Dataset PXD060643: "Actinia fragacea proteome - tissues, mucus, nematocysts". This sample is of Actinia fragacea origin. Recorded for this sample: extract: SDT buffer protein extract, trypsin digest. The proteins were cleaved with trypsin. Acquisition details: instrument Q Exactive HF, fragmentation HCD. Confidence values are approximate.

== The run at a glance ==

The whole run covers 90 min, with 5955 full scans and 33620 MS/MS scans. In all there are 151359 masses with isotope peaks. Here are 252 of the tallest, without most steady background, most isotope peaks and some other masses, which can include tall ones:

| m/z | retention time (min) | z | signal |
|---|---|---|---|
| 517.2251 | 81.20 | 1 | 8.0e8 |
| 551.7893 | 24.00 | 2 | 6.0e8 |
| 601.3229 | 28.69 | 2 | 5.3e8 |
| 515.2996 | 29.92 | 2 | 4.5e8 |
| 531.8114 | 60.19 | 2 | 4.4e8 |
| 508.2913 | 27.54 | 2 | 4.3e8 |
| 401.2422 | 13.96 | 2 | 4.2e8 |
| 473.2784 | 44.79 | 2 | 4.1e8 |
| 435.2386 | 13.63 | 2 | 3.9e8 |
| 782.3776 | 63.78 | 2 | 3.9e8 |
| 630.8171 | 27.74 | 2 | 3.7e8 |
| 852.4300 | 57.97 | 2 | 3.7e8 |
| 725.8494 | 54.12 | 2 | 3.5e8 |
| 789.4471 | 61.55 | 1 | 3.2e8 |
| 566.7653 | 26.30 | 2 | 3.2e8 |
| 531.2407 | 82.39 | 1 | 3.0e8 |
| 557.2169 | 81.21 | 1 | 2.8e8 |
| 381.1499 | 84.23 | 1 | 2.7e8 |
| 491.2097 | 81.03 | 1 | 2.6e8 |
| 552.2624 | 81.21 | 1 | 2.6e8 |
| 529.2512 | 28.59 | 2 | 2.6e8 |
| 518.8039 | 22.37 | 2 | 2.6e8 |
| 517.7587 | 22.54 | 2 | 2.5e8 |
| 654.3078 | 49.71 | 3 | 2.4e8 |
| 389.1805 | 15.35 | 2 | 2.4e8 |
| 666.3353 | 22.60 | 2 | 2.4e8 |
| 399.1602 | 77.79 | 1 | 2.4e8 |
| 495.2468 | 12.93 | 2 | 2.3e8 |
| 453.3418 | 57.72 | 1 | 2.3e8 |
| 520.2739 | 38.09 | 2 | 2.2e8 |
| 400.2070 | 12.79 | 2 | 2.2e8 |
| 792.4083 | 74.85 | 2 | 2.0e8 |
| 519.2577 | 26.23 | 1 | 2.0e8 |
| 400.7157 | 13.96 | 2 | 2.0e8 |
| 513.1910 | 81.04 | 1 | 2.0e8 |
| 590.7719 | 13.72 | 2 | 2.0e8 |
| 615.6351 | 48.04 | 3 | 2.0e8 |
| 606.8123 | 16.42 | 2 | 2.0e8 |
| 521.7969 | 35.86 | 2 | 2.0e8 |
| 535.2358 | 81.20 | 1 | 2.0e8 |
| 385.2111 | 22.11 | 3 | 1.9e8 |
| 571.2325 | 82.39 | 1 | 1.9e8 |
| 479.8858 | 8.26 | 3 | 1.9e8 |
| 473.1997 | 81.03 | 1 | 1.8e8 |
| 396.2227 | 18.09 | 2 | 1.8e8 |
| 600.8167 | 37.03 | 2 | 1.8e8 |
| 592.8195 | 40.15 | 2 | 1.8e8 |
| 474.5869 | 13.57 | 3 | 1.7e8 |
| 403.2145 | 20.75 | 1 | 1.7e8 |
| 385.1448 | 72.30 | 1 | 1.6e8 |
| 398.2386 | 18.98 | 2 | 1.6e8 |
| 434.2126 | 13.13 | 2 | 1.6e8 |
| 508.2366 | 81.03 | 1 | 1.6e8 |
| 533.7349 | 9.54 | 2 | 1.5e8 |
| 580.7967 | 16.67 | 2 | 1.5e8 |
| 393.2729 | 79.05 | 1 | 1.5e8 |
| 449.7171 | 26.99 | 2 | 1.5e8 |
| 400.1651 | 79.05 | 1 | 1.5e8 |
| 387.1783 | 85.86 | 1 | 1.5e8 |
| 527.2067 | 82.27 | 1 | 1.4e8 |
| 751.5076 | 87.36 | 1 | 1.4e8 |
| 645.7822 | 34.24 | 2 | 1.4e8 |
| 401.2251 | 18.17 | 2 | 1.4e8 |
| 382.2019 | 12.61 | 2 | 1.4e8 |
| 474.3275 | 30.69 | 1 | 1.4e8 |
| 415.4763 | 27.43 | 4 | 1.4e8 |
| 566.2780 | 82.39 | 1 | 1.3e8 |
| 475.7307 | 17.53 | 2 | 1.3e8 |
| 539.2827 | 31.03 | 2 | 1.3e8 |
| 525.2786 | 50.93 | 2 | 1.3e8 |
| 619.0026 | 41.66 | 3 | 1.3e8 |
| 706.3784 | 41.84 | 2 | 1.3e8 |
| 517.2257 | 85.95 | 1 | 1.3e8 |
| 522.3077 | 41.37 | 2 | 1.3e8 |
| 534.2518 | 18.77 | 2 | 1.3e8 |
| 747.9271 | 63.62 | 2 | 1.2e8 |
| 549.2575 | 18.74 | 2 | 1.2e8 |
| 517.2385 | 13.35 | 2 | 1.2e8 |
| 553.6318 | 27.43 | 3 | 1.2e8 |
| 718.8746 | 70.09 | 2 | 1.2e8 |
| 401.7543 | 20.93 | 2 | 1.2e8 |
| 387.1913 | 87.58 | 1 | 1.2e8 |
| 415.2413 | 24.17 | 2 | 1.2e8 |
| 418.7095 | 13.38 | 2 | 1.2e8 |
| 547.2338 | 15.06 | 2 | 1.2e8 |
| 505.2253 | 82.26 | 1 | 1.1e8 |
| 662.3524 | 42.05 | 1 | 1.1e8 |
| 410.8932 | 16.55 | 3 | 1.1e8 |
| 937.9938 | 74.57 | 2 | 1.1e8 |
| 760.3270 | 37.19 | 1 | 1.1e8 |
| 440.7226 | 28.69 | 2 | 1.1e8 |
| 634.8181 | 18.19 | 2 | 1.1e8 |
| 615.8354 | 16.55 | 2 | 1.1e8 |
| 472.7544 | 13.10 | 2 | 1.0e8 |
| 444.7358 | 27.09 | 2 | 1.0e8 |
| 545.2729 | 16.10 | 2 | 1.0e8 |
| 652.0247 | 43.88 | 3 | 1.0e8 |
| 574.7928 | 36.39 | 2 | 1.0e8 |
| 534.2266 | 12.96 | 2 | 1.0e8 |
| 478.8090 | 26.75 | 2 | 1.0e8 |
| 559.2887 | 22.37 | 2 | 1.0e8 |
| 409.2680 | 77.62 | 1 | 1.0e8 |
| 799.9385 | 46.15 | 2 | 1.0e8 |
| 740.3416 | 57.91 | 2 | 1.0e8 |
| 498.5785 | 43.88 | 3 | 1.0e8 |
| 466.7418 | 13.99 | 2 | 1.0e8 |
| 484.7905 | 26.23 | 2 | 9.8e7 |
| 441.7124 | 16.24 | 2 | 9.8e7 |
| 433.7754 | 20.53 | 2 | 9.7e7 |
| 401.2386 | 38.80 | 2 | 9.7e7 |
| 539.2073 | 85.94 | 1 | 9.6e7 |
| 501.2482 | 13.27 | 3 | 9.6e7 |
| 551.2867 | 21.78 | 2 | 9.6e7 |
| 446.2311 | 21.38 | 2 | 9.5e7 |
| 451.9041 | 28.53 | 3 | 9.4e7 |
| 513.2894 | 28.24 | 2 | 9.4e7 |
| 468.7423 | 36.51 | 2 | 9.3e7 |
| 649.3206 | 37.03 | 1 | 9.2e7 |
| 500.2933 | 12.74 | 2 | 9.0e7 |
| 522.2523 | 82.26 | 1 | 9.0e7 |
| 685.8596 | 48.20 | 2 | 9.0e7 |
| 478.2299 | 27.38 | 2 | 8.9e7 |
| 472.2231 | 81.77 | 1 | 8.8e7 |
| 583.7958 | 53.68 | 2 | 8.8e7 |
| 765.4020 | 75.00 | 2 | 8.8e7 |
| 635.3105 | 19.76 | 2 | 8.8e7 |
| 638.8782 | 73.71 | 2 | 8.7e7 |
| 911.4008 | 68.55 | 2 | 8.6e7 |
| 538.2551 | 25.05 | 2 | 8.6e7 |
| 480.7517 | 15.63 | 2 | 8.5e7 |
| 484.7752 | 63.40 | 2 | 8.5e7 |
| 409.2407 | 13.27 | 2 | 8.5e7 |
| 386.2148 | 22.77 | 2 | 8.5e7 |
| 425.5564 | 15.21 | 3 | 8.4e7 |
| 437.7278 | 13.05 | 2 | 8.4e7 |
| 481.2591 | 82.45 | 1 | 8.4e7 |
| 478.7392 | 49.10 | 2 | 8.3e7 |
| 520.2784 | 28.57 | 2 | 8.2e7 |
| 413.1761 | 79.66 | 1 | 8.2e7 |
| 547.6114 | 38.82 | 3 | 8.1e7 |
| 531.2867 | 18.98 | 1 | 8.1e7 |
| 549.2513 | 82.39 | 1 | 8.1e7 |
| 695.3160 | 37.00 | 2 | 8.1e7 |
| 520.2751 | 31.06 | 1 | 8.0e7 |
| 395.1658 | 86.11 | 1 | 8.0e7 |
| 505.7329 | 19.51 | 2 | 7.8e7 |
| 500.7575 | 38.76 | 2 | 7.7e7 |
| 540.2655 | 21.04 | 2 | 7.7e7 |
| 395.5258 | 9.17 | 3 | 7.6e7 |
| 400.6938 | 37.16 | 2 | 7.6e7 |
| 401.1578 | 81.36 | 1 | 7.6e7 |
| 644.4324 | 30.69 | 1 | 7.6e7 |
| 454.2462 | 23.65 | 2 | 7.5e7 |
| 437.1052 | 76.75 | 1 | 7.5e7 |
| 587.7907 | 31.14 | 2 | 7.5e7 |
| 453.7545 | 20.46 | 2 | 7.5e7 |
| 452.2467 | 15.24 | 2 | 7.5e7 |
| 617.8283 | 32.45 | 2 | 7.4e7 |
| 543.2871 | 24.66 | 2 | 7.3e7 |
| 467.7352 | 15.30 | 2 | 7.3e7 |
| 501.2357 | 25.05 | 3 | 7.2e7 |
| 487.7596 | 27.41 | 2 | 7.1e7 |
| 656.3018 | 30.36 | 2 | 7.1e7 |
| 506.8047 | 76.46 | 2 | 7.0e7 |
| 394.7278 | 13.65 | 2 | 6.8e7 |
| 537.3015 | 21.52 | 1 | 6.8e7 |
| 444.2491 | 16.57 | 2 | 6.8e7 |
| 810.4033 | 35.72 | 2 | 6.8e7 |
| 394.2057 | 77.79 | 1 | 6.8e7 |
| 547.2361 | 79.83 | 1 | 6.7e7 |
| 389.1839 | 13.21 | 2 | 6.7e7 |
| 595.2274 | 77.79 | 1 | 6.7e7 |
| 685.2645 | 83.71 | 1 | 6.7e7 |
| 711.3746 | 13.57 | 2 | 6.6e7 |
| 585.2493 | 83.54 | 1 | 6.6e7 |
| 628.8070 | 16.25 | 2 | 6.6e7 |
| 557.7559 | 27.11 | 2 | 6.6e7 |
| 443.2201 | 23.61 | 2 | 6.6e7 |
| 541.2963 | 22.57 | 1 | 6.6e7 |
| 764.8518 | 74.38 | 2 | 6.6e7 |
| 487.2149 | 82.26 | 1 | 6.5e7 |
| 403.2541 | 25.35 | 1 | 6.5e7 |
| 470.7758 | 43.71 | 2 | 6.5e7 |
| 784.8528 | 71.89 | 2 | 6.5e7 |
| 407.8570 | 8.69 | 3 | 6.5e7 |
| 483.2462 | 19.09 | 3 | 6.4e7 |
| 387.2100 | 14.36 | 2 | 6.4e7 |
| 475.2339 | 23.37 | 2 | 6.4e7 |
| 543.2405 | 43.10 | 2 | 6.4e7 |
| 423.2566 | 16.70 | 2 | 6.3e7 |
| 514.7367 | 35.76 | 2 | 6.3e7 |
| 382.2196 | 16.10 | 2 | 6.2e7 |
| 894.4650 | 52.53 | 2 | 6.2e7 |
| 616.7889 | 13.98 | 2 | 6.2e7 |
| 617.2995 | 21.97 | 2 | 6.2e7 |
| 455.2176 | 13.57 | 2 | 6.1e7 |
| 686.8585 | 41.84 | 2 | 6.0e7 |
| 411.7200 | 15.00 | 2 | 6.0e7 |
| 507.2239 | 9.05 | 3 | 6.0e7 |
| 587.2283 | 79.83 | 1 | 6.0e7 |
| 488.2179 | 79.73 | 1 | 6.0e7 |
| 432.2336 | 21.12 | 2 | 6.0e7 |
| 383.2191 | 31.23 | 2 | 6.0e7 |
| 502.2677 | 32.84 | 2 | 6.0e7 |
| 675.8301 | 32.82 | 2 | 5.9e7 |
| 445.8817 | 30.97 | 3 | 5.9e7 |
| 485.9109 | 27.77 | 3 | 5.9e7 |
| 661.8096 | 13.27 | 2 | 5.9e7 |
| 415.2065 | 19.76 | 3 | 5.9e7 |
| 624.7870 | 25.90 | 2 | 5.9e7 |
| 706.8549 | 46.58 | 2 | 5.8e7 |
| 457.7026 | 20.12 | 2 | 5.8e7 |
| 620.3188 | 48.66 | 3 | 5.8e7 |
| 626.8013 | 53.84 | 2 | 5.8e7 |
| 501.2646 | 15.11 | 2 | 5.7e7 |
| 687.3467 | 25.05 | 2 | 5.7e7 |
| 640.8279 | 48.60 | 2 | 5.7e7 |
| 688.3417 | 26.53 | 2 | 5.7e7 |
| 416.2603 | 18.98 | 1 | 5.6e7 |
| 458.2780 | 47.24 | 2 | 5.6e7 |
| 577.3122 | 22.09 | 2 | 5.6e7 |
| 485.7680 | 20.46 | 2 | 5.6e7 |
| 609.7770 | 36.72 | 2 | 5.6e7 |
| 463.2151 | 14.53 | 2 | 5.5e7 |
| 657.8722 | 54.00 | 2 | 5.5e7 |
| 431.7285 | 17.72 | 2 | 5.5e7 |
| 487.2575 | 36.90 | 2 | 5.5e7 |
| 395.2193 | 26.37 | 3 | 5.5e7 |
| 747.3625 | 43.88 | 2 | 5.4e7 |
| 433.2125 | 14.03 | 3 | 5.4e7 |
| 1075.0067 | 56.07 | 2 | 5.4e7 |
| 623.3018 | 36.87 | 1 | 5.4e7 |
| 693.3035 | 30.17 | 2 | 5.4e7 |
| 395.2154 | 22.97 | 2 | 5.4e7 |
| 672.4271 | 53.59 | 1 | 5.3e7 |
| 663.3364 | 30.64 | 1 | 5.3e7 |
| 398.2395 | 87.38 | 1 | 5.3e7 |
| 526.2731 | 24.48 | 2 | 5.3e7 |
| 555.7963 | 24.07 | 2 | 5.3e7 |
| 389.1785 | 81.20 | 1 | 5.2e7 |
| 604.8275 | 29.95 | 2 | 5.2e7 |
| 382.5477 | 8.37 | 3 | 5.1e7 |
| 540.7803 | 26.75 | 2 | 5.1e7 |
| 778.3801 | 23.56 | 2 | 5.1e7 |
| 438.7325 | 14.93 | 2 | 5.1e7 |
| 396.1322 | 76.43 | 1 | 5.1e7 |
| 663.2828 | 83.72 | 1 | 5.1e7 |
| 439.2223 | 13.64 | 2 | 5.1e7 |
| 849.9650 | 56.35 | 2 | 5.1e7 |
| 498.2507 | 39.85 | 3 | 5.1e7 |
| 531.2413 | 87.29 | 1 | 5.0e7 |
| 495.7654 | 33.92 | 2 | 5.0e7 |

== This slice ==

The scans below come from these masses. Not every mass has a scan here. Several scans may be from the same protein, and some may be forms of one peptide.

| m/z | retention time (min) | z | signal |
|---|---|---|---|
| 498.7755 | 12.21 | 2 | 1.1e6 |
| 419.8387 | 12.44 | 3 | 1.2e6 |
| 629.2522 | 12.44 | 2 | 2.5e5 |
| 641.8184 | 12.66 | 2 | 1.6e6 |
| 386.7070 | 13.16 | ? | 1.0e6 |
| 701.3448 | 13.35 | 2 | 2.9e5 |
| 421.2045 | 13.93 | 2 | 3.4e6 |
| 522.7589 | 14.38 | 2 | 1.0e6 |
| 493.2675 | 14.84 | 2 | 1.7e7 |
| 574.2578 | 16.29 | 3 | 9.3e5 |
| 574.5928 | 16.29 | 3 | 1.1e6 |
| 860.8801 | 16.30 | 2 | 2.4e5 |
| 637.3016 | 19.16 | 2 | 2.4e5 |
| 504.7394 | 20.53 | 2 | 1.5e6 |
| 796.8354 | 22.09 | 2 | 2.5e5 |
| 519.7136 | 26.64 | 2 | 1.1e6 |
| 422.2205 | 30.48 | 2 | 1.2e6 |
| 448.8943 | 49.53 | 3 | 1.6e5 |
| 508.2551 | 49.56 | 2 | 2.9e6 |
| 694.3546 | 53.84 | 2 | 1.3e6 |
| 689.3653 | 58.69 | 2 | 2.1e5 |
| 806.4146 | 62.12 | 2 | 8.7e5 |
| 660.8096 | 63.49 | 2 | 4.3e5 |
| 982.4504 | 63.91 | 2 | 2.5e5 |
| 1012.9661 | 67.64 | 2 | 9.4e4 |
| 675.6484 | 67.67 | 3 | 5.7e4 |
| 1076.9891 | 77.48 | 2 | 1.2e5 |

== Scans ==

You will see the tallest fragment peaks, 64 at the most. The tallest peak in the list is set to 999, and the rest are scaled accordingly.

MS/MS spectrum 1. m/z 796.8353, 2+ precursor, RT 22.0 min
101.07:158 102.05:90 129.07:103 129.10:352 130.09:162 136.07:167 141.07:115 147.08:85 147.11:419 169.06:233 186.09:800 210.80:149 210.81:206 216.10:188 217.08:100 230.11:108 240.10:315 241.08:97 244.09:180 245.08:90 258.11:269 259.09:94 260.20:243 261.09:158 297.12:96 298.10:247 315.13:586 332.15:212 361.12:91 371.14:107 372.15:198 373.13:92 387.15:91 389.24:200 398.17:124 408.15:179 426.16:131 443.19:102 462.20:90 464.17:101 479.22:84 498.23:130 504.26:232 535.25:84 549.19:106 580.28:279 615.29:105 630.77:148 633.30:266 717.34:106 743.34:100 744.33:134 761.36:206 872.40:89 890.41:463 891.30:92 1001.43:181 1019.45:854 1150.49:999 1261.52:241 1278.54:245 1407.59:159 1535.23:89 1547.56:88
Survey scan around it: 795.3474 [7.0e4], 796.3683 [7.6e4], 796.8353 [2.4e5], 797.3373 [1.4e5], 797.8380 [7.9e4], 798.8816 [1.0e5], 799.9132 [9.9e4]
Top hit: ANEQMEEQEDEIK
Estimated confidence: firm
Source protein: Cilia- and flagella-associated protein 45 (LOC116301464, A0A6P8IHS9, Actinia tenebrosa)
Identified fragments: 1150.49 is y9; 1019.45 is y8; 186.09 is b2; 315.13 is b3; 890.41 is y7; 147.11 is y1; 129.10 is y1-18; 240.10 is int EQ-18; 258.11 is int EQ; 633.30 is y5; 298.10 is b3-17; 1278.54 is y10; 260.20 is y2; 1261.52 is y10-17; 169.06 is b2-17; 504.26 is y4; 761.36 is y6; 389.24 is y3; 372.15 is int NEQ; 216.10 is int NE-28; 1001.43 is y8-18; 244.09 is int NE; 130.09 is y1-17; 1407.59 is y11; 261.09 is int ME; 101.07 is immonium Q; 630.77 is y10-18^2+; 744.33 is y6-17; 426.16 is b4-17; 230.11 is int EQ-28; 615.29 is y5-18; 443.19 is b4; 217.08 is int ED-28; 241.08 is int EE-18; 297.12 is b3-18; 259.09 is int EE; 373.13 is int QED; 387.15 is int EEQ; 245.08 is int ED; 102.05 is immonium E; 872.40 is y7-18

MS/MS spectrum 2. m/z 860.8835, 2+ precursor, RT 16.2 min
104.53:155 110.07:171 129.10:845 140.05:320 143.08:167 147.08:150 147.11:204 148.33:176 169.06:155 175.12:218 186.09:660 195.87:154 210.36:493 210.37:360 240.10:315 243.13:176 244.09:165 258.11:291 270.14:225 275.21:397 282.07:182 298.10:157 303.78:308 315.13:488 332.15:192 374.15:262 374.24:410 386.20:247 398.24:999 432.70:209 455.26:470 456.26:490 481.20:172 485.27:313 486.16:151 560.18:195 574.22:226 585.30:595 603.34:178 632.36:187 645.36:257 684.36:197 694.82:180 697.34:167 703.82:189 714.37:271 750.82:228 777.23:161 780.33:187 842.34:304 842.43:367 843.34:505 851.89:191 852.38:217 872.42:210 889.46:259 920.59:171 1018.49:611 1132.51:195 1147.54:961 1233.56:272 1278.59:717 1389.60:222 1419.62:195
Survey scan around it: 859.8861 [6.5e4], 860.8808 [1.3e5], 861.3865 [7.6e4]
Relative to scan 1, this peptide measures about 128.10 Da heavier. The peaks in common include scan 1's b2, b3 and y1. Shifted by that mass: scan 1's y4 to 632.36 (y5 here), y6 to 889.46 (y7 here), y7 to 1018.49 (y8 here), y8 to 1147.54 (y9 here), y9 to 1278.59 (y10 here).
Top hit: ANEQMEEQEDEIKK
Estimated confidence: firm
Source protein: Cilia- and flagella-associated protein 45 (LOC116301464, A0A6P8IHS9, Actinia tenebrosa)
Identified fragments: 1147.54 is y9; 129.10 is y1-18; 1278.59 is y10; 186.09 is b2; 1018.49 is y8; 315.13 is b3; 275.21 is y2; 889.46 is y7; 574.22 is b5; 1389.60 is y11-17; 852.38 is precursor-17^2+; 147.11 is y1; 703.82 is y11^2+; 632.36 is y5; 694.82 is y11-18^2+; 298.10 is b3-17; 169.06 is b2-17

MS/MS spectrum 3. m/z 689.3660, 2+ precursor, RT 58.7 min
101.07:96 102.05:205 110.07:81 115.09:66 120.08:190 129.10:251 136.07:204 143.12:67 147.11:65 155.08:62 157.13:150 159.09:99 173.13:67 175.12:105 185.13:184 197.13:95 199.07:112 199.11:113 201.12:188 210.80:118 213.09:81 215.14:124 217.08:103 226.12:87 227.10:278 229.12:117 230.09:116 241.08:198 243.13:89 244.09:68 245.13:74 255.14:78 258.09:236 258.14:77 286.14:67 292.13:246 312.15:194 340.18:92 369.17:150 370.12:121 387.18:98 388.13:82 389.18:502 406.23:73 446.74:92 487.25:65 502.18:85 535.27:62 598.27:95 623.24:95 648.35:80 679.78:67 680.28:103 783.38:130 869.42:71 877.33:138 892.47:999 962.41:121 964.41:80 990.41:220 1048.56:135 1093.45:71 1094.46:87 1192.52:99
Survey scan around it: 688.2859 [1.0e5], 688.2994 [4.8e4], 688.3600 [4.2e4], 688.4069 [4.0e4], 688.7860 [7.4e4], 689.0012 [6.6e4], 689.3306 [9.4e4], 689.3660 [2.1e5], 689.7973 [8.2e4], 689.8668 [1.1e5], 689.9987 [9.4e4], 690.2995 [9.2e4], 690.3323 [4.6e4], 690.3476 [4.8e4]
Top hit: ESLGVPFLETSAK
Estimated confidence: firm
Source protein: Ras-related protein Rab-1A (LOC116302738, A0A6P8ILU8, Actinia tenebrosa)
Identified fragments: 892.47 is y8; 129.10 is y1-18; 102.05 is a1; 312.15 is b3-18; 120.08 is immonium F; 201.12 is y2-17; 369.17 is b4-18; 1048.56 is y10; 199.07 is b2-18; 217.08 is b2; 387.18 is b4; 446.74 is y8^2+; 648.35 is y6; 258.14 is int SLG; 406.23 is y4; 487.25 is int PFLE; 147.11 is y1; 535.27 is y5

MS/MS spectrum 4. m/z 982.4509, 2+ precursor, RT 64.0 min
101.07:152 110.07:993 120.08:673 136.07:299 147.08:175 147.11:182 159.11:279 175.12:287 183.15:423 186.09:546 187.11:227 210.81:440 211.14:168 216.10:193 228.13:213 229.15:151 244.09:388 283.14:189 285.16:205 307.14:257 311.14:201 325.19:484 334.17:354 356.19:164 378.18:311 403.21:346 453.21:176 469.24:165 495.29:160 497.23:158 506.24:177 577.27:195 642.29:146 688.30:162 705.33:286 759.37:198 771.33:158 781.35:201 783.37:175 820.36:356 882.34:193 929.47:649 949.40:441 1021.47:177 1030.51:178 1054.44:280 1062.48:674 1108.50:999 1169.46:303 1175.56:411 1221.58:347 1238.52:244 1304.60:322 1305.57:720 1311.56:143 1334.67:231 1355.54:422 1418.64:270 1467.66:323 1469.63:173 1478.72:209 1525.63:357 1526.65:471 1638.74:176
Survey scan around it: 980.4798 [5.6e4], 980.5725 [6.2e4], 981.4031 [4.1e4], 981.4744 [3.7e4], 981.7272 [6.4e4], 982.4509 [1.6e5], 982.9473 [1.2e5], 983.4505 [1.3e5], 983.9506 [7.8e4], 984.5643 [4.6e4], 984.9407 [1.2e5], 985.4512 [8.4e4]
Top hit: SVFYYEILEDQAQAC(cam)K
Estimated confidence: firm
Source protein: 14-3-3-like protein 2 (LOC116286467, A0A6P8H7Y1, Actinia tenebrosa)
Identified fragments: 1062.48 is y9; 120.08 is immonium F; 949.40 is y8; 1175.56 is y10; 820.36 is y7; 334.17 is b3; 1467.66 is y12; 1304.60 is y11; 378.18 is y3; 136.07 is immonium Y; 705.33 is y6; 159.11 is a2; 307.14 is y2; 187.11 is b2; 577.27 is y5; 147.11 is y1; 506.24 is y4; 469.24 is a4; 688.30 is y6-17; 771.33 is b6-18; 497.23 is b4; 101.07 is immonium Q; 642.29 is b5-18

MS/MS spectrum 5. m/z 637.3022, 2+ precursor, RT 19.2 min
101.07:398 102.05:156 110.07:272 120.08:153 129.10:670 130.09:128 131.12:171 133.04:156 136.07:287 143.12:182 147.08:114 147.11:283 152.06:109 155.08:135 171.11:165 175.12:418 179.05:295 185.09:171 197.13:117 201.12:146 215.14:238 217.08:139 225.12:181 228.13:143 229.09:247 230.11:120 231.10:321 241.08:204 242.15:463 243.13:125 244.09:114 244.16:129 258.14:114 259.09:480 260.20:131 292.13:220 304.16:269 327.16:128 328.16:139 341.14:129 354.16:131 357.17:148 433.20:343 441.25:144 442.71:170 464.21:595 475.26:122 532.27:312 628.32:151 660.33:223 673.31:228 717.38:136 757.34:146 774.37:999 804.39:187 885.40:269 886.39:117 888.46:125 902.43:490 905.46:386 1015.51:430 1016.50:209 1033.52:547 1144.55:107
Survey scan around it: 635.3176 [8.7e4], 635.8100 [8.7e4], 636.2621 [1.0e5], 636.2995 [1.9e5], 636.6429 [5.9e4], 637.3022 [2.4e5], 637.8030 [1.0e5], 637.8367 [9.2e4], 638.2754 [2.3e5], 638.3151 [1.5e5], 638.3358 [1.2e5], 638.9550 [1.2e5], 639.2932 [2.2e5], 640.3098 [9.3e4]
Top hit: EELQNQVEER
Estimated confidence: firm
Source protein: Cilia- and flagella-associated protein 45 (LOC116301464, A0A6P8IHS9, Actinia tenebrosa)
Identified fragments: 774.37 is y6; 902.43 is y7; 259.09 is b2; 1015.51 is y8; 175.12 is y1; 101.07 is immonium Q; 433.20 is y3; 231.10 is a2; 532.27 is y4; 304.16 is y2; 885.40 is y7-17; 660.33 is y5; 241.08 is b2-18; 442.71 is y7-18^2+; 102.05 is a1; 357.17 is int QVE; 757.34 is y6-17; 354.16 is b3-18; 1144.55 is y9

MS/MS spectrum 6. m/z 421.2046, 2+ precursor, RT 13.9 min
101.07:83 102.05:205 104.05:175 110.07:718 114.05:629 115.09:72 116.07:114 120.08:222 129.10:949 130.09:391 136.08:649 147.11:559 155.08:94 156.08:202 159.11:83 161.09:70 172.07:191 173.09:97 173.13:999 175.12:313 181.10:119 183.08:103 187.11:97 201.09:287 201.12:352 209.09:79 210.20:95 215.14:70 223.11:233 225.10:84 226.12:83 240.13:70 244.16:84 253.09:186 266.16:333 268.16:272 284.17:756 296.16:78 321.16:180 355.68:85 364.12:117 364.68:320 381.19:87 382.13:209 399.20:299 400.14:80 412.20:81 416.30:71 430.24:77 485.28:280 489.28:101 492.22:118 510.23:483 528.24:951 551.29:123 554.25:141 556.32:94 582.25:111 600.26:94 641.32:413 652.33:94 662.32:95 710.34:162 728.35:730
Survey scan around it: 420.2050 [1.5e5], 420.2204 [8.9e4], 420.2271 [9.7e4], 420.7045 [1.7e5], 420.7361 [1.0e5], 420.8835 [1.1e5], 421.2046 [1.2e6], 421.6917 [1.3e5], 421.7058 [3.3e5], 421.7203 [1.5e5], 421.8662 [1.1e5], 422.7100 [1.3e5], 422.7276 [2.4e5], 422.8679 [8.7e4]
Top hit: (ac)-ASLEDHK
Estimated confidence: firm
Source protein: Calcyclin-binding protein (LOC116299389, A0A6P8I7D9, Actinia tenebrosa)
Identified fragments: 173.13 is int SL-28; 528.24 is y4; 129.10 is y1-18; 284.17 is y2; 728.35 is y6; 110.07 is immonium H; 114.05 is b1; 147.11 is y1; 510.23 is y4-18; 641.32 is y5; 130.09 is y1-17; 201.12 is int SL; 266.16 is y2-18; 364.68 is y6^2+; 399.20 is y3; 201.09 is b2; 382.13 is int EDH; 102.05 is immonium E; 253.09 is int DH; 321.16 is y5^2+; 710.34 is y6-18; 364.12 is int EDH-18; 183.08 is b2-18; 173.09 is a2; 381.19 is y3-18; 355.68 is y6-18^2+; 225.10 is int DH-28; 412.20 is precursor-18^2+; 296.16 is b3-18

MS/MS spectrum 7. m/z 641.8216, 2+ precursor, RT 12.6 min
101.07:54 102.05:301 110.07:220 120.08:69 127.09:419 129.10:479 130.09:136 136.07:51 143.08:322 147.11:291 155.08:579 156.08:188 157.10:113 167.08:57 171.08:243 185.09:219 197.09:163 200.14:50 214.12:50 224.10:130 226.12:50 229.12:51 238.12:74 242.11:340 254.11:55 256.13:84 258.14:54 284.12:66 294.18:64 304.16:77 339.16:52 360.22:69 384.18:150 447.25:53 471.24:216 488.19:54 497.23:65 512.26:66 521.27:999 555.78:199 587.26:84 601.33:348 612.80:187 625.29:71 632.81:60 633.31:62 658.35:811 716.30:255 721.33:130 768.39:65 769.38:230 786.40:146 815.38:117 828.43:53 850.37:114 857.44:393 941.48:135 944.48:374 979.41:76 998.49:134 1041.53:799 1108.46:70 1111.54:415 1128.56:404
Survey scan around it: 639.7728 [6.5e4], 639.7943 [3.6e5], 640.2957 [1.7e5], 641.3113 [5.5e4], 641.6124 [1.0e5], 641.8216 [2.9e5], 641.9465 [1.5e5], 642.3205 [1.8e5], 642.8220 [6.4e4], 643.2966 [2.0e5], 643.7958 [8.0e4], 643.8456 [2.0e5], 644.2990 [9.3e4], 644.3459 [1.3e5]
Top hit: GPSPSAQGPGSNVK
Estimated confidence: firm
Source protein: Ras-related protein Rab-1A (LOC116302738, A0A6P8ILU8, Actinia tenebrosa)
Identified fragments: 521.27 is y11^2+; 658.35 is y7; 1041.53 is y11; 155.08 is b2; 129.10 is y1-18; 127.09 is a2; 1128.56 is y12; 857.44 is y9; 944.48 is y10; 601.33 is y6; 242.11 is b3; 147.11 is y1; 769.38 is y8-17; 185.09 is int PS; 555.78 is y12-18^2+; 384.18 is int PSAQ; 786.40 is y8; 130.09 is y1-17; 224.10 is b3-18; 157.10 is int PS-28; 256.13 is int PSA; 238.12 is int PSA-18; 625.29 is b7; 360.22 is y3; 512.26 is y11-18^2+; 768.39 is y8-18; 497.23 is b6; 633.31 is precursor-17^2+; 632.81 is precursor-18^2+; 167.08 is int PS-18; 101.07 is immonium Q; 447.25 is y4; 339.16 is b4; 214.12 is a3

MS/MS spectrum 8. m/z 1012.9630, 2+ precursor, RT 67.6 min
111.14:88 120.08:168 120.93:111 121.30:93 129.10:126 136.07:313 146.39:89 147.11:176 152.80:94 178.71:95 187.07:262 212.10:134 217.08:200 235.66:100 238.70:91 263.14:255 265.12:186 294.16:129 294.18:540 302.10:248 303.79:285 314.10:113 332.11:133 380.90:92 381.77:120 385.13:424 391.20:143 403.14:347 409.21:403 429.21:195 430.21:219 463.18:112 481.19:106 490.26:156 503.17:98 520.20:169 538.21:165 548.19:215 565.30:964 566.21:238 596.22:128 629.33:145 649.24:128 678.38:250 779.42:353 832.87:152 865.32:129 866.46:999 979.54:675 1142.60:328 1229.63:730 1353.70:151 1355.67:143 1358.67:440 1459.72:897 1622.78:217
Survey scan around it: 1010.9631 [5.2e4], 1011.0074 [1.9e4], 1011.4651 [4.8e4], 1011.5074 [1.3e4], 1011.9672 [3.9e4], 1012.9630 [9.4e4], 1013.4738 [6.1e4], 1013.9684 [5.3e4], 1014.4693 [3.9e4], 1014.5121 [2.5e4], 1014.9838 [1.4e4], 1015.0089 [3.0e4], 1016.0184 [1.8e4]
Top hit: ADDTYTESYISTIGVDFK
Estimated confidence: firm
Source protein: Ras-related protein Rab-1A (LOC116302738, A0A6P8ILU8, Actinia tenebrosa)
Identified fragments: 866.46 is y8; 565.30 is y5; 1459.72 is y13; 1229.63 is y11; 979.54 is y9; 294.18 is y2; 1358.67 is y12; 385.13 is b4-18; 409.21 is y3; 779.42 is y7; 403.14 is b4; 1142.60 is y10; 136.07 is immonium Y; 187.07 is b2; 678.38 is y6; 302.10 is b3; 566.21 is b5; 1622.78 is y14; 548.19 is b5-18; 217.08 is int DT; 265.12 is int TY; 147.11 is y1; 120.08 is immonium F; 538.21 is a5; 490.26 is y4-18; 391.20 is y3-18; 332.11 is int DDT; 865.32 is b8-18; 649.24 is b6-18; 129.10 is y1-18; 314.10 is int DDT-18; 481.19 is int DTYT

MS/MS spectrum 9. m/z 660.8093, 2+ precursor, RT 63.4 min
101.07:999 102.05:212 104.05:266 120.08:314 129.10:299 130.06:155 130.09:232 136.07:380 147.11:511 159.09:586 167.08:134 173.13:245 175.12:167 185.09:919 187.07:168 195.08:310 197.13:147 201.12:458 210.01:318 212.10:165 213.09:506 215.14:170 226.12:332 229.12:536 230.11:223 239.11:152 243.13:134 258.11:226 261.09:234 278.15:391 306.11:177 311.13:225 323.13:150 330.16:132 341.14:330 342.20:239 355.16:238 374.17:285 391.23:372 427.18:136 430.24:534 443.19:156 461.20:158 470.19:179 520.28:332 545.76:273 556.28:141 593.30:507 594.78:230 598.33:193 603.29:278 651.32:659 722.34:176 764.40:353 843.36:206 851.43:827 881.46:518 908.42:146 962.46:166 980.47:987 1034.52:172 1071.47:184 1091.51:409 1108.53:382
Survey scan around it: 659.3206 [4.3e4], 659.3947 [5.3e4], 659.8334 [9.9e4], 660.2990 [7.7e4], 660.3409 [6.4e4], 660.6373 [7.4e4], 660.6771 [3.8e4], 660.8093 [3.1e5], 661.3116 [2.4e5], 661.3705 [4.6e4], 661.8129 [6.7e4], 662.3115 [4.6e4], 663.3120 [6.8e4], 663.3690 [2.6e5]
Top hit: DPQESIMELMK
Estimated confidence: firm
Source protein: Calcyclin-binding protein (LOC116299389, A0A6P8I7D9, Actinia tenebrosa)
Identified fragments: 101.07 is immonium Q; 980.47 is y8; 185.09 is a2; 851.43 is y7; 651.32 is y5; 147.11 is y1; 213.09 is b2; 201.12 is int SI; 1091.51 is y9-17; 278.15 is y2; 1108.53 is y9; 391.23 is y3; 764.40 is y6; 226.12 is int PQ; 520.28 is y4; 341.14 is b3; 195.08 is b2-18; 129.10 is y1-18; 374.17 is int IME; 603.29 is y10^2+; 545.76 is y9-18^2+; 104.05 is immonium M; 173.13 is int SI-28; 355.16 is int PQE; 261.09 is int ME; 130.09 is y1-17; 594.78 is y10-17^2+; 258.11 is int QE; 230.11 is int QE-28; 102.05 is immonium E; 470.19 is b4; 215.14 is int EL-28; 962.46 is y8-18; 461.20 is int ESIM; 323.13 is b3-18; 243.13 is int EL; 330.16 is int ESI
Apparently also in the isolation window: THGFDGLDLDWEYPGTR (3+, m/z 660.30): 175.12 is y1; 239.11 is b2; 430.24 is y4; 593.30 is y5; 722.34 is y6; 843.36 is b8; 908.42 is y7; 1071.47 is b10

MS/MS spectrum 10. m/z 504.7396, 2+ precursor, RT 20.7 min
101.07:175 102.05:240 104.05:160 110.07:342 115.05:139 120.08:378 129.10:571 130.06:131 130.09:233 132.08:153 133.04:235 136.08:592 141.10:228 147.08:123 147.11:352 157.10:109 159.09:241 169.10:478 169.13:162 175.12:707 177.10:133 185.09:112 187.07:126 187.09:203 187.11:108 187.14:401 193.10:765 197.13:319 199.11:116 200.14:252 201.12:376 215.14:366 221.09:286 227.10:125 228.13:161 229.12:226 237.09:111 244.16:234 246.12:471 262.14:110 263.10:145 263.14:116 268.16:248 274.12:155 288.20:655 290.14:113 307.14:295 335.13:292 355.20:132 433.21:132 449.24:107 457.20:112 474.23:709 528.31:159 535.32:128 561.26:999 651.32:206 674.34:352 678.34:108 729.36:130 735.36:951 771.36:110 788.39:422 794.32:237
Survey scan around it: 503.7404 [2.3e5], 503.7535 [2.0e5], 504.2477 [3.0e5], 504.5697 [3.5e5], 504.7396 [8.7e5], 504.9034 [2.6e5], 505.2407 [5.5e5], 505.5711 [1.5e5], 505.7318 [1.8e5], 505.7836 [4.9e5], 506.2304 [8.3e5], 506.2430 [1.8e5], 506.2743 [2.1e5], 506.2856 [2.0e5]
Top hit: GYNLSPSDR
Estimated confidence: firm
Source protein: Glutathione hydrolase 1 proenzyme-like (LOC116304789, A0A6P8ITA0, Actinia tenebrosa)
Identified fragments: 561.26 is y5; 193.10 is a2; 474.23 is y4; 175.12 is y1; 136.08 is immonium Y; 788.39 is y7; 674.34 is y6; 307.14 is a3; 335.13 is b3; 221.09 is b2; 290.14 is y2; 457.20 is y4-17; 771.36 is y7-17

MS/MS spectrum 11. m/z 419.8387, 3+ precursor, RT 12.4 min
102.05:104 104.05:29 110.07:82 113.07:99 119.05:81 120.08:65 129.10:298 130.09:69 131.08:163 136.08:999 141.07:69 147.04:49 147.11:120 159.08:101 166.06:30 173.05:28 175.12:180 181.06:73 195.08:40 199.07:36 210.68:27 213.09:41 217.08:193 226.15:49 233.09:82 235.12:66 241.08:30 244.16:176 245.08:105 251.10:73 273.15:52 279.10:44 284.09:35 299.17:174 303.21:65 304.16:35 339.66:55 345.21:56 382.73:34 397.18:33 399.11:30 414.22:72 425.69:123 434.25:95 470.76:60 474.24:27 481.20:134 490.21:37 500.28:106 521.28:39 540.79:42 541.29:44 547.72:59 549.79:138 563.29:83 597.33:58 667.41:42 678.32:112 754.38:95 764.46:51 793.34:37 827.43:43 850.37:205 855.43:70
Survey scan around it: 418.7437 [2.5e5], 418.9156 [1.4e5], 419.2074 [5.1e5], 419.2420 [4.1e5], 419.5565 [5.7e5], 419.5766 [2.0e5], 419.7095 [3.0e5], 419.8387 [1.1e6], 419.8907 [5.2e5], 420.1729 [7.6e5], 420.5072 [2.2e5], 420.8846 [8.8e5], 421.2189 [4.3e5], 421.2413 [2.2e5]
Top hit: YDEGDDEMKR
Estimated confidence: firm
Source protein: Calcyclin-binding protein (LOC116299389, A0A6P8I7D9, Actinia tenebrosa)
Identified fragments: 136.08 is immonium Y; 850.37 is y7; 217.08 is int DE-28; 175.12 is y1; 481.20 is y8-18^2+; 425.69 is y7^2+; 678.32 is y5; 245.08 is int DE; 102.05 is immonium E; 434.25 is y3; 563.29 is y4; 251.10 is a2; 303.21 is y2; 547.72 is y9^2+; 339.66 is y5^2+; 273.15 is y4-18^2+; 279.10 is b2; 490.21 is y8^2+; 793.34 is y6; 397.18 is y6^2+; 104.05 is immonium M; 173.05 is int GD

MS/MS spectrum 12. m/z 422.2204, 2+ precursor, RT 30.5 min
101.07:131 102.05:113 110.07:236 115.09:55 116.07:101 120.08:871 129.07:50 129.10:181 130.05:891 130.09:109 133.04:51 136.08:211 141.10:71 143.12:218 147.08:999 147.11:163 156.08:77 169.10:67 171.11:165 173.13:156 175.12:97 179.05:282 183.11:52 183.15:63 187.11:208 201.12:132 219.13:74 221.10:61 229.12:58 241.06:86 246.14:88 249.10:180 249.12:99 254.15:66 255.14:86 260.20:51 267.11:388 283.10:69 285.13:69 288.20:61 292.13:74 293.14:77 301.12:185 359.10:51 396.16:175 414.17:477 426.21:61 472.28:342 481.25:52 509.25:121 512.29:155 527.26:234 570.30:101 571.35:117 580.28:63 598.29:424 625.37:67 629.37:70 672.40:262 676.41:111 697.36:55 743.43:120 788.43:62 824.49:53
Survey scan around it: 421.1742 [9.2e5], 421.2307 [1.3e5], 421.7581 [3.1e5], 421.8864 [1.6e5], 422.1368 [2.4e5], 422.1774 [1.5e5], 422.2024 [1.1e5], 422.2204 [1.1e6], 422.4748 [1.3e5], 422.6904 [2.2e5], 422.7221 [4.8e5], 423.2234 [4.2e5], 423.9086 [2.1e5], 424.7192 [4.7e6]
Top hit: EHFLAVQ
Estimated confidence: good
Source protein: Cilia- and flagella-associated protein 45 (LOC116301464, A0A6P8IHS9, Actinia tenebrosa)
Identified fragments: 147.08 is y1; 130.05 is y1-17; 120.08 is immonium F; 414.17 is b3; 598.29 is b5; 267.11 is b2; 110.07 is immonium H; 527.26 is b4; 143.12 is int AV-28; 249.10 is b2-18; 396.16 is b3-18; 171.11 is int AV; 101.07 is immonium Q; 509.25 is b4-18; 102.05 is a1; 570.30 is a5; 246.14 is y2; 285.13 is int HF; 580.28 is b5-18; 229.12 is y2-17; 697.36 is b6; 129.07 is y1-18

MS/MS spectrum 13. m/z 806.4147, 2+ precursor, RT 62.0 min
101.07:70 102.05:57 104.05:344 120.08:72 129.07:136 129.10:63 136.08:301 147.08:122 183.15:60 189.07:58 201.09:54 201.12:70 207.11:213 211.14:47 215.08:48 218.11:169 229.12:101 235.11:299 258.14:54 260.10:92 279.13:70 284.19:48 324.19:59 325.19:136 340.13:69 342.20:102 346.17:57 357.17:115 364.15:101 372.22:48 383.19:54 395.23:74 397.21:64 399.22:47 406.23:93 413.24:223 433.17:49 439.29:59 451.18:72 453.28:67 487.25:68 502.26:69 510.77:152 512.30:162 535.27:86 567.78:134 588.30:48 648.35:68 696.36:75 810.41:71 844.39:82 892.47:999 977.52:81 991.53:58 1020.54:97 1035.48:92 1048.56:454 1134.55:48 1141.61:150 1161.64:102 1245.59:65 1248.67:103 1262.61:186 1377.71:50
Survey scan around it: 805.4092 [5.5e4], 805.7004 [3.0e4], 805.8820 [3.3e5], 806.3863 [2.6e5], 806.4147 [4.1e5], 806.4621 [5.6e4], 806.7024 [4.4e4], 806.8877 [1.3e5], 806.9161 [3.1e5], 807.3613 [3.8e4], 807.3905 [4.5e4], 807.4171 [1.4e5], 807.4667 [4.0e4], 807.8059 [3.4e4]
Against scan 3, this peptide measures about 234.10 Da heavier. The peaks in common include scan 3's y4, y5, y6, y8 and y10. Shifted by that mass: scan 3's b2 to 451.18 (b4 here).
Top hit: YAESLGVPFLETSAK
Estimated confidence: firm
Source protein: Ras-related protein Rab-1A (LOC116302738, A0A6P8ILU8, Actinia tenebrosa)
Identified fragments: 892.47 is y8; 1048.56 is y10; 136.08 is immonium Y; 235.11 is b2; 207.11 is a2; 1248.67 is y12; 1161.64 is y11; 364.15 is b3; 406.23 is y4; 535.27 is y5; 451.18 is b4; 120.08 is immonium F; 201.12 is y2-17; 487.25 is int PFLE; 648.35 is y6; 129.10 is y1-18; 991.53 is y9; 102.05 is immonium E; 201.09 is int AE; 258.14 is int SLG; 1377.71 is y13; 433.17 is b4-18; 588.30 is int PFLET

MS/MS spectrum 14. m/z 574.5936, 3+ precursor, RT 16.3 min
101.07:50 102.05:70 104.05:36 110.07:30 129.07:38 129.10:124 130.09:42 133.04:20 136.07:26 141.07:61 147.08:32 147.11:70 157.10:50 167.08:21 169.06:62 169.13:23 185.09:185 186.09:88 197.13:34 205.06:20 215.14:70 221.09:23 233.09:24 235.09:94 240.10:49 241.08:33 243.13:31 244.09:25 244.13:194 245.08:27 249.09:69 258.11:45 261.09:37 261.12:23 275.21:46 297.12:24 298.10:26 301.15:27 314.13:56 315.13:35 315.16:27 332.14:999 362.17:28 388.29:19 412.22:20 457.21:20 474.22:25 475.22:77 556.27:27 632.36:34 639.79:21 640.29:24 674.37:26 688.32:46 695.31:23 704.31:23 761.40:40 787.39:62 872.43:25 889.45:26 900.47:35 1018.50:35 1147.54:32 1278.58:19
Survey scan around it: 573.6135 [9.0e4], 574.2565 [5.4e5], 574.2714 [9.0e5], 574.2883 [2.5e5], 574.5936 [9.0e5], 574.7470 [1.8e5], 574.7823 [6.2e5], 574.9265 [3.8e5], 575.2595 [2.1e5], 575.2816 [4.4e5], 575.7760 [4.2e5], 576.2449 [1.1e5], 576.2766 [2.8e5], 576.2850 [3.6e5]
Top hit: ANEQMEEQEDEIKK at M+1
Estimated confidence: firm
Source protein: Cilia- and flagella-associated protein 45 (LOC116301464, A0A6P8IHS9, Actinia tenebrosa)
Identified fragments: 129.10 is y1-18; 186.09 is b2; 102.05 is immonium E; 147.11 is y1; 169.06 is b2-17; 101.07 is immonium Q; 275.21 is y2; 130.09 is y1-17; 761.40 is y6; 104.05 is immonium M; 315.13 is b3; 1018.50 is y8; 632.36 is y5; 1147.54 is y9; 298.10 is b3-17; 889.45 is y7; 872.43 is y7-17; 640.29 is y10^2+ M+1; 297.12 is b3-18; 695.31 is y11-17^2+; 639.79 is y10^2+; 1278.58 is y10; 388.29 is y3

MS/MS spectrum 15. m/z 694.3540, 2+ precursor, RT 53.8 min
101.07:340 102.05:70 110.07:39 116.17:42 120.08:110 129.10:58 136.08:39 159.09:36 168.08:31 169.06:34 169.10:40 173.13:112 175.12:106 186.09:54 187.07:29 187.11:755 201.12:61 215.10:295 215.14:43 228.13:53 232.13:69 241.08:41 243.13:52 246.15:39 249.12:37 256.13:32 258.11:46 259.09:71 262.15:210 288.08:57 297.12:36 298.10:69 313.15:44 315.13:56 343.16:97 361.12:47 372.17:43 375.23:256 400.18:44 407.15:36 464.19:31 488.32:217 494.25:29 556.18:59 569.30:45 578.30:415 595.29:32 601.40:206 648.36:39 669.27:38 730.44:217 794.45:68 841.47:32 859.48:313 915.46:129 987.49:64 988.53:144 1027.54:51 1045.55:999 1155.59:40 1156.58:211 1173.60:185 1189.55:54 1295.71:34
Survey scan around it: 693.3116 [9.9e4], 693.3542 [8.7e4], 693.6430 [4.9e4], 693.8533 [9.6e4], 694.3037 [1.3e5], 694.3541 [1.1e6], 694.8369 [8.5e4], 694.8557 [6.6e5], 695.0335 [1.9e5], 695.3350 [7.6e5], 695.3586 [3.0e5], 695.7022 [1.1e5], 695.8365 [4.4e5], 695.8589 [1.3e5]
Top hit: DVQGEEELLLSR
Estimated confidence: firm
Source protein: Cilia- and flagella-associated protein 45 (LOC116301464, A0A6P8IHS9, Actinia tenebrosa)
Identified fragments: 1045.55 is y9; 187.11 is a2; 578.30 is y10-18^2+; 101.07 is immonium Q; 859.48 is y7; 215.10 is b2; 375.23 is y3; 730.44 is y6; 488.32 is y4; 1156.58 is y10-17; 262.15 is y2; 601.40 is y5; 1173.60 is y10; 988.53 is y8; 173.13 is int LS-28; 175.12 is y1; 343.16 is b3; 259.09 is int EE; 102.05 is immonium E; 201.12 is int LS; 315.13 is int QGE; 186.09 is int QG; 228.13 is int VQ; 243.13 is int EL; 1027.54 is y9-18; 400.18 is b4; 215.14 is int EL-28; 372.17 is int EEL; 241.08 is int EE-18; 1155.59 is y10-18; 297.12 is int QGE-18; 169.06 is int GE-18; 841.47 is y7-18; 187.07 is int GE

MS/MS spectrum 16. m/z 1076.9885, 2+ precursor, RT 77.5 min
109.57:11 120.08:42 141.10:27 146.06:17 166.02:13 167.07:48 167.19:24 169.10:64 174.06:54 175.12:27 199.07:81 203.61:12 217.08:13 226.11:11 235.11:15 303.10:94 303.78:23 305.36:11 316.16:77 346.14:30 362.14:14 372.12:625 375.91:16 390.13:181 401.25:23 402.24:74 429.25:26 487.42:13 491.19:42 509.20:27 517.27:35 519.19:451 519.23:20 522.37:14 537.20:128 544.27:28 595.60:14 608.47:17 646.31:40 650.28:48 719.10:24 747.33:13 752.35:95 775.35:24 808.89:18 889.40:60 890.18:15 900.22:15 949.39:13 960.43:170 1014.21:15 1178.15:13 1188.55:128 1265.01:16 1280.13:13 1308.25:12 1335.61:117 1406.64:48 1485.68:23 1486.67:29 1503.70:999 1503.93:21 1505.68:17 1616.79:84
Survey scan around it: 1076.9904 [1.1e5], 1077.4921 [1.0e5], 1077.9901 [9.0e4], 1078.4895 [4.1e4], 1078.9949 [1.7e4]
Top hit: (ac)-MESFLPAFIDANEEDQVR
Estimated confidence: firm
Source protein: Eukaryotic translation initiation factor 3 subunit M (LOC116304035, A0A6P8IRN8, Actinia tenebrosa)
Identified fragments: 1503.70 is y13; 372.12 is b3-18; 519.19 is b4-18; 390.13 is b3; 960.43 is y8; 537.20 is b4; 1188.55 is y10; 1335.61 is y11; 752.35 is y13^2+; 303.10 is b2; 1616.79 is y14; 199.07 is int ES-18; 316.16 is int PAF; 402.24 is y3; 169.10 is int PA; 889.40 is y7; 174.06 is b1; 650.28 is b5; 1406.64 is y12; 120.08 is immonium F; 646.31 is y5; 517.27 is y4; 1486.67 is y13-17; 544.27 is int PAFID; 175.12 is y1; 509.20 is a4; 141.10 is int PA-28; 429.25 is int FLPA; 775.35 is y6; 1485.68 is y13-18; 808.89 is y14^2+; 146.06 is a1; 235.11 is int SF; 362.14 is a3; 217.08 is int ES; 747.33 is b6

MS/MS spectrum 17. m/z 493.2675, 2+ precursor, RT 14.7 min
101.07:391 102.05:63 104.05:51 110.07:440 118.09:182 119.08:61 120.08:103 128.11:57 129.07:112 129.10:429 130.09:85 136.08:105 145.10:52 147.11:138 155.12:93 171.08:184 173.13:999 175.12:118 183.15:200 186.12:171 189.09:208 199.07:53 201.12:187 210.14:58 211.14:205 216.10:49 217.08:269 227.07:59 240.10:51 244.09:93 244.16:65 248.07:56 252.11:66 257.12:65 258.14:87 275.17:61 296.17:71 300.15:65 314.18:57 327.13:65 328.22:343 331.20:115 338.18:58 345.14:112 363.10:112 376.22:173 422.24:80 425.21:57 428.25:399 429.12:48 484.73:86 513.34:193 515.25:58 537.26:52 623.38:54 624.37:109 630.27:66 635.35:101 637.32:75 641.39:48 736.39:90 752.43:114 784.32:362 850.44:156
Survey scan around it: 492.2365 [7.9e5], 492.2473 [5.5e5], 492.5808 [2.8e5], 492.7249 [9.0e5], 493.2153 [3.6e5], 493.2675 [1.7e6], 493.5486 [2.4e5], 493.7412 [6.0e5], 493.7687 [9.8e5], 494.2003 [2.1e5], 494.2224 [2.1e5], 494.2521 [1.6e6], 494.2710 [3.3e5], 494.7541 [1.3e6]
Top hit: no reliable match

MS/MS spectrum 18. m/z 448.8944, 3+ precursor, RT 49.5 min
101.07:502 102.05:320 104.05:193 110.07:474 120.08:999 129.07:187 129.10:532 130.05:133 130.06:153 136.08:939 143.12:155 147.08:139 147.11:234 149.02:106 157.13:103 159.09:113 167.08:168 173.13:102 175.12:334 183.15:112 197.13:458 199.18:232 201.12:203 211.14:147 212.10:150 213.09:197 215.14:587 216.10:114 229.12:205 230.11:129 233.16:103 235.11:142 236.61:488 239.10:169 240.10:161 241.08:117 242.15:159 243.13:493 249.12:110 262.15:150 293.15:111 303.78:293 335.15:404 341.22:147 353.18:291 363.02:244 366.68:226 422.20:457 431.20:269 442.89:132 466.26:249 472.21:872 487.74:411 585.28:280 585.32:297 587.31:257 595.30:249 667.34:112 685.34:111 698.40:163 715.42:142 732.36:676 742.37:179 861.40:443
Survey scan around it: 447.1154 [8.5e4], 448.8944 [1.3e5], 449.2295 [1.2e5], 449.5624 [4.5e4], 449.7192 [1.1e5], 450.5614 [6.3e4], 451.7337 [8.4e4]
Top hit: QELLEFLHC(cam)R
Estimated confidence: firm
Source protein: Cytochrome b-c1 complex subunit 6, mitochondrial-like (LOC116295505, A0A6P8HS37, Actinia tenebrosa)
Identified fragments: 120.08 is immonium F; 472.21 is y3; 732.36 is y5; 215.14 is int EL-28; 101.07 is a1; 243.13 is int EL; 236.61 is y3^2+; 110.07 is immonium H; 422.20 is y6-18^2+; 861.40 is y6; 487.74 is y7^2+; 335.15 is y2; 175.12 is y1; 102.05 is immonium E; 353.18 is b3-18; 585.28 is y4; 431.20 is y6^2+; 466.26 is b4-18; 595.30 is b5-18; 366.68 is y5^2+; 742.37 is b6-18; 240.10 is b2-18; 442.89 is precursor-18^3+; 230.11 is a2; 241.08 is b2-17; 293.15 is y4^2+

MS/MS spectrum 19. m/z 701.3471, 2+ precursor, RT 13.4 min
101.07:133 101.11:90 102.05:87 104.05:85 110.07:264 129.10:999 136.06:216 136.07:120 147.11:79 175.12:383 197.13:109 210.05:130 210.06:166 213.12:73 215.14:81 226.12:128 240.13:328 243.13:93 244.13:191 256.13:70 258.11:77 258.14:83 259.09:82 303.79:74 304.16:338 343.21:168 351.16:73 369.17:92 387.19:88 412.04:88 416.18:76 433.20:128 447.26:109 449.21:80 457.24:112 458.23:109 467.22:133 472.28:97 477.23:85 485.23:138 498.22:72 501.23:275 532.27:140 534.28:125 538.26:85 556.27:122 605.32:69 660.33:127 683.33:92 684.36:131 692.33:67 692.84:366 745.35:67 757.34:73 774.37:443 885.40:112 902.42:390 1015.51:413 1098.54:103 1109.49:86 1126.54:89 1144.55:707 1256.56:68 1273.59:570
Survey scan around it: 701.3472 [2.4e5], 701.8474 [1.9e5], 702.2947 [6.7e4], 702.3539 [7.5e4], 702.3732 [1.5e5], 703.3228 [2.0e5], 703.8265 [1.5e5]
Against scan 5, the neutral mass is about 128.09 Da heavier. Recurring here: that scan's y2, y3, y4, y5, y6, y7, y8 and y9. Shifted by that mass: scan 5's b2 to 387.19 (b3 here).
Top hit: KEELQNQVEER
Estimated confidence: firm
Source protein: Cilia- and flagella-associated protein 45 (LOC116301464, A0A6P8IHS9, Actinia tenebrosa)
Identified fragments: 1144.55 is y9; 1273.59 is y10; 774.37 is y6; 1015.51 is y8; 902.42 is y7; 175.12 is y1; 692.84 is precursor-17^2+; 304.16 is y2; 240.13 is b2-18; 532.27 is y4; 485.23 is int ELQN; 101.07 is immonium Q; 433.20 is y3; 660.33 is y5; 885.40 is y7-17; 1098.54 is b9; 243.13 is int EL; 369.17 is b3-18; 101.11 is a1; 1126.54 is y9-18; 387.19 is b3; 102.05 is immonium E; 258.14 is b2; 259.09 is int EE; 215.14 is int EL-28; 416.18 is y3-17; 757.34 is y6-17; 1256.56 is y10-17

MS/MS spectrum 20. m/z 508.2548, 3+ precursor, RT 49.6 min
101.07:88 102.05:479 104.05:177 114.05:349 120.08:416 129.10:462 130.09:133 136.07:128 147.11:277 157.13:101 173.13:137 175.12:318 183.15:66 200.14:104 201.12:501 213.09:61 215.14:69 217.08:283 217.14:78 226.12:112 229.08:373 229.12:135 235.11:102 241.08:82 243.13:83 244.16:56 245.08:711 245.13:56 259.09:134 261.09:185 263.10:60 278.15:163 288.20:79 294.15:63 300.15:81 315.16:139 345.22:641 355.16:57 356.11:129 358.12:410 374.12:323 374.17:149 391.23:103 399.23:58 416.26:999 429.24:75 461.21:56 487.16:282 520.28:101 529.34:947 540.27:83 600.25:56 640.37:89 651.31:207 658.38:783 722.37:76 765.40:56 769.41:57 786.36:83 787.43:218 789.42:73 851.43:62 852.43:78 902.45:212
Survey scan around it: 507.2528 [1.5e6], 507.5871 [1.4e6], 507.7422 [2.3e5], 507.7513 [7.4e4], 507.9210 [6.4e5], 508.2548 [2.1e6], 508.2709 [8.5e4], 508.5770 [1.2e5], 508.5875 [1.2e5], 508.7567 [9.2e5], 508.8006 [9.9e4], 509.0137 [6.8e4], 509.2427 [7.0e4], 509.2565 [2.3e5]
Top hit: AKDPQESIMELMK at M+3
Estimated confidence: good
Source protein: Calcyclin-binding protein (LOC116299389, A0A6P8I7D9, Actinia tenebrosa)
Identified fragments: 102.05 is immonium E; 129.10 is y1-18; 147.11 is y1; 651.31 is y5; 104.05 is immonium M; 278.15 is y2; 315.16 is b3; 130.09 is y1-17; 200.14 is b2; 391.23 is y3; 520.28 is y4; 101.07 is immonium Q; 540.27 is b5; 852.43 is y7 M+1; 851.43 is y7

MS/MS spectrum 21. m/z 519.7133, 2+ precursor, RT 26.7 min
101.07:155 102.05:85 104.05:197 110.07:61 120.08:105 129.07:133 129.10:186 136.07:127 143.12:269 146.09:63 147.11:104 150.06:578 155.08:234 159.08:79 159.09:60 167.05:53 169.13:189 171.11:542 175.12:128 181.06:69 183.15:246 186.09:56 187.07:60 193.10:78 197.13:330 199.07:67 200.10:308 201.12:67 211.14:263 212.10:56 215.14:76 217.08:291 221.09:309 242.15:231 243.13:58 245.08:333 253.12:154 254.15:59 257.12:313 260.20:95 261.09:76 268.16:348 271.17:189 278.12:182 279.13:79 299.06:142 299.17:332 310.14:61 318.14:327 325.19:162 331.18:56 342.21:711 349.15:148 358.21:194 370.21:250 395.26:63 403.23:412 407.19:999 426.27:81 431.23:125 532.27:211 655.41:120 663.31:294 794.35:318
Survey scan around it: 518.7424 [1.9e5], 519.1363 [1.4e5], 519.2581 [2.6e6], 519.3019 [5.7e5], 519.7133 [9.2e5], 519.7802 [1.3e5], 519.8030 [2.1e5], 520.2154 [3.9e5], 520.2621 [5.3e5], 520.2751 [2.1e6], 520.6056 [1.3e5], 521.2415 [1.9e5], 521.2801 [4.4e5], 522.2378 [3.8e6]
Top hit: DEMMEVER
Estimated confidence: firm
Source protein: Cilia- and flagella-associated protein 45 (LOC116301464, A0A6P8IHS9, Actinia tenebrosa)
Identified fragments: 403.23 is y3; 245.08 is b2; 794.35 is y6; 663.31 is y5; 217.08 is a2; 532.27 is y4; 104.05 is immonium M; 175.12 is y1; 102.05 is immonium E

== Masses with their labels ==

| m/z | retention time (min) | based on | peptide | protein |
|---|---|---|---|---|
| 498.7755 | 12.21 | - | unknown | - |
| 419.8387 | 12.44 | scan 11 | YDEGDDEMKR | Calcyclin-binding protein (A0A6P8I7D9) |
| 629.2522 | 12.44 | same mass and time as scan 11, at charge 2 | YDEGDDEMKR | Calcyclin-binding protein (A0A6P8I7D9) |
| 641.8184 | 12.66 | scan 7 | GPSPSAQGPGSNVK | Ras-related protein Rab-1A (A0A6P8ILU8) |
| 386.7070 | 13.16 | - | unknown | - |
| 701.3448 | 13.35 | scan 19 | KEELQNQVEER | Cilia- and flagella-associated protein 45 (A0A6P8IHS9) |
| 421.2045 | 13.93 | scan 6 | (ac)-ASLEDHK | Calcyclin-binding protein (A0A6P8I7D9) |
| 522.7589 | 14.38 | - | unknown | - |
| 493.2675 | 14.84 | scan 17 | unknown | - |
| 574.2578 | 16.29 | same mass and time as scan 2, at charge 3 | ANEQMEEQEDEIKK | Cilia- and flagella-associated protein 45 (A0A6P8IHS9) |
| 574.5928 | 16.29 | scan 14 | ANEQMEEQEDEIKK at M+1 | Cilia- and flagella-associated protein 45 (A0A6P8IHS9) |
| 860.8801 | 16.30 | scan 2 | ANEQMEEQEDEIKK | Cilia- and flagella-associated protein 45 (A0A6P8IHS9) |
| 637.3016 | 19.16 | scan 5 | EELQNQVEER | Cilia- and flagella-associated protein 45 (A0A6P8IHS9) |
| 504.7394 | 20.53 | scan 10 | GYNLSPSDR | Glutathione hydrolase 1 proenzyme-like (A0A6P8ITA0) |
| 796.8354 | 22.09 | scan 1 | ANEQMEEQEDEIK | Cilia- and flagella-associated protein 45 (A0A6P8IHS9) |
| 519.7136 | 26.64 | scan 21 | DEMMEVER | Cilia- and flagella-associated protein 45 (A0A6P8IHS9) |
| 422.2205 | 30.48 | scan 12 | EHFLAVQ | Cilia- and flagella-associated protein 45 (A0A6P8IHS9) |
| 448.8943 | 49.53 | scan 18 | QELLEFLHC(cam)R | Cytochrome b-c1 complex subunit 6, mitochondrial-like (A0A6P8HS37) |
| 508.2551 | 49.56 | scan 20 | AKDPQESIMELMK at M+3 | Calcyclin-binding protein (A0A6P8I7D9) |
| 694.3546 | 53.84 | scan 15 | DVQGEEELLLSR | Cilia- and flagella-associated protein 45 (A0A6P8IHS9) |
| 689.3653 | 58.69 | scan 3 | ESLGVPFLETSAK | Ras-related protein Rab-1A (A0A6P8ILU8) |
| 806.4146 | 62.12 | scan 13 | YAESLGVPFLETSAK | Ras-related protein Rab-1A (A0A6P8ILU8) |
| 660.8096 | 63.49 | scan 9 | DPQESIMELMK | Calcyclin-binding protein (A0A6P8I7D9) |
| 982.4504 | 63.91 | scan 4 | SVFYYEILEDQAQAC(cam)K | 14-3-3-like protein 2 (A0A6P8H7Y1) |
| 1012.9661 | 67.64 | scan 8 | ADDTYTESYISTIGVDFK | Ras-related protein Rab-1A (A0A6P8ILU8) |
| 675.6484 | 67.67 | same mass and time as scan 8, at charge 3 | ADDTYTESYISTIGVDFK | Ras-related protein Rab-1A (A0A6P8ILU8) |
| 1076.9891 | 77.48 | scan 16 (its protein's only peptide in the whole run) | (ac)-MESFLPAFIDANEEDQVR | Eukaryotic translation initiation factor 3 subunit M (A0A6P8IRN8) (rests on one peptide) |

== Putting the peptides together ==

- Scans 1, 2, 5, 12, 14, 15, 19 and 21: 7 peptides of Cilia- and flagella-associated protein 45 (LOC116301464, A0A6P8IHS9, Actinia tenebrosa). These scans cover residues 49-60, 135-145, 180-193, 229-236 and 432-438 of its 553 residues.
- Scans 3, 7, 8 and 13: 4 peptides of Ras-related protein Rab-1A (LOC116302738, A0A6P8ILU8, Actinia tenebrosa). These scans cover residues 32-49, 142-156 and 177-190 of its 205 residues.
- Scans 6, 9, 11 and 20: 4 peptides of Calcyclin-binding protein (LOC116299389, A0A6P8I7D9, Actinia tenebrosa). These scans cover residues 2-8, 191-203 and 206-215 of its 232 residues.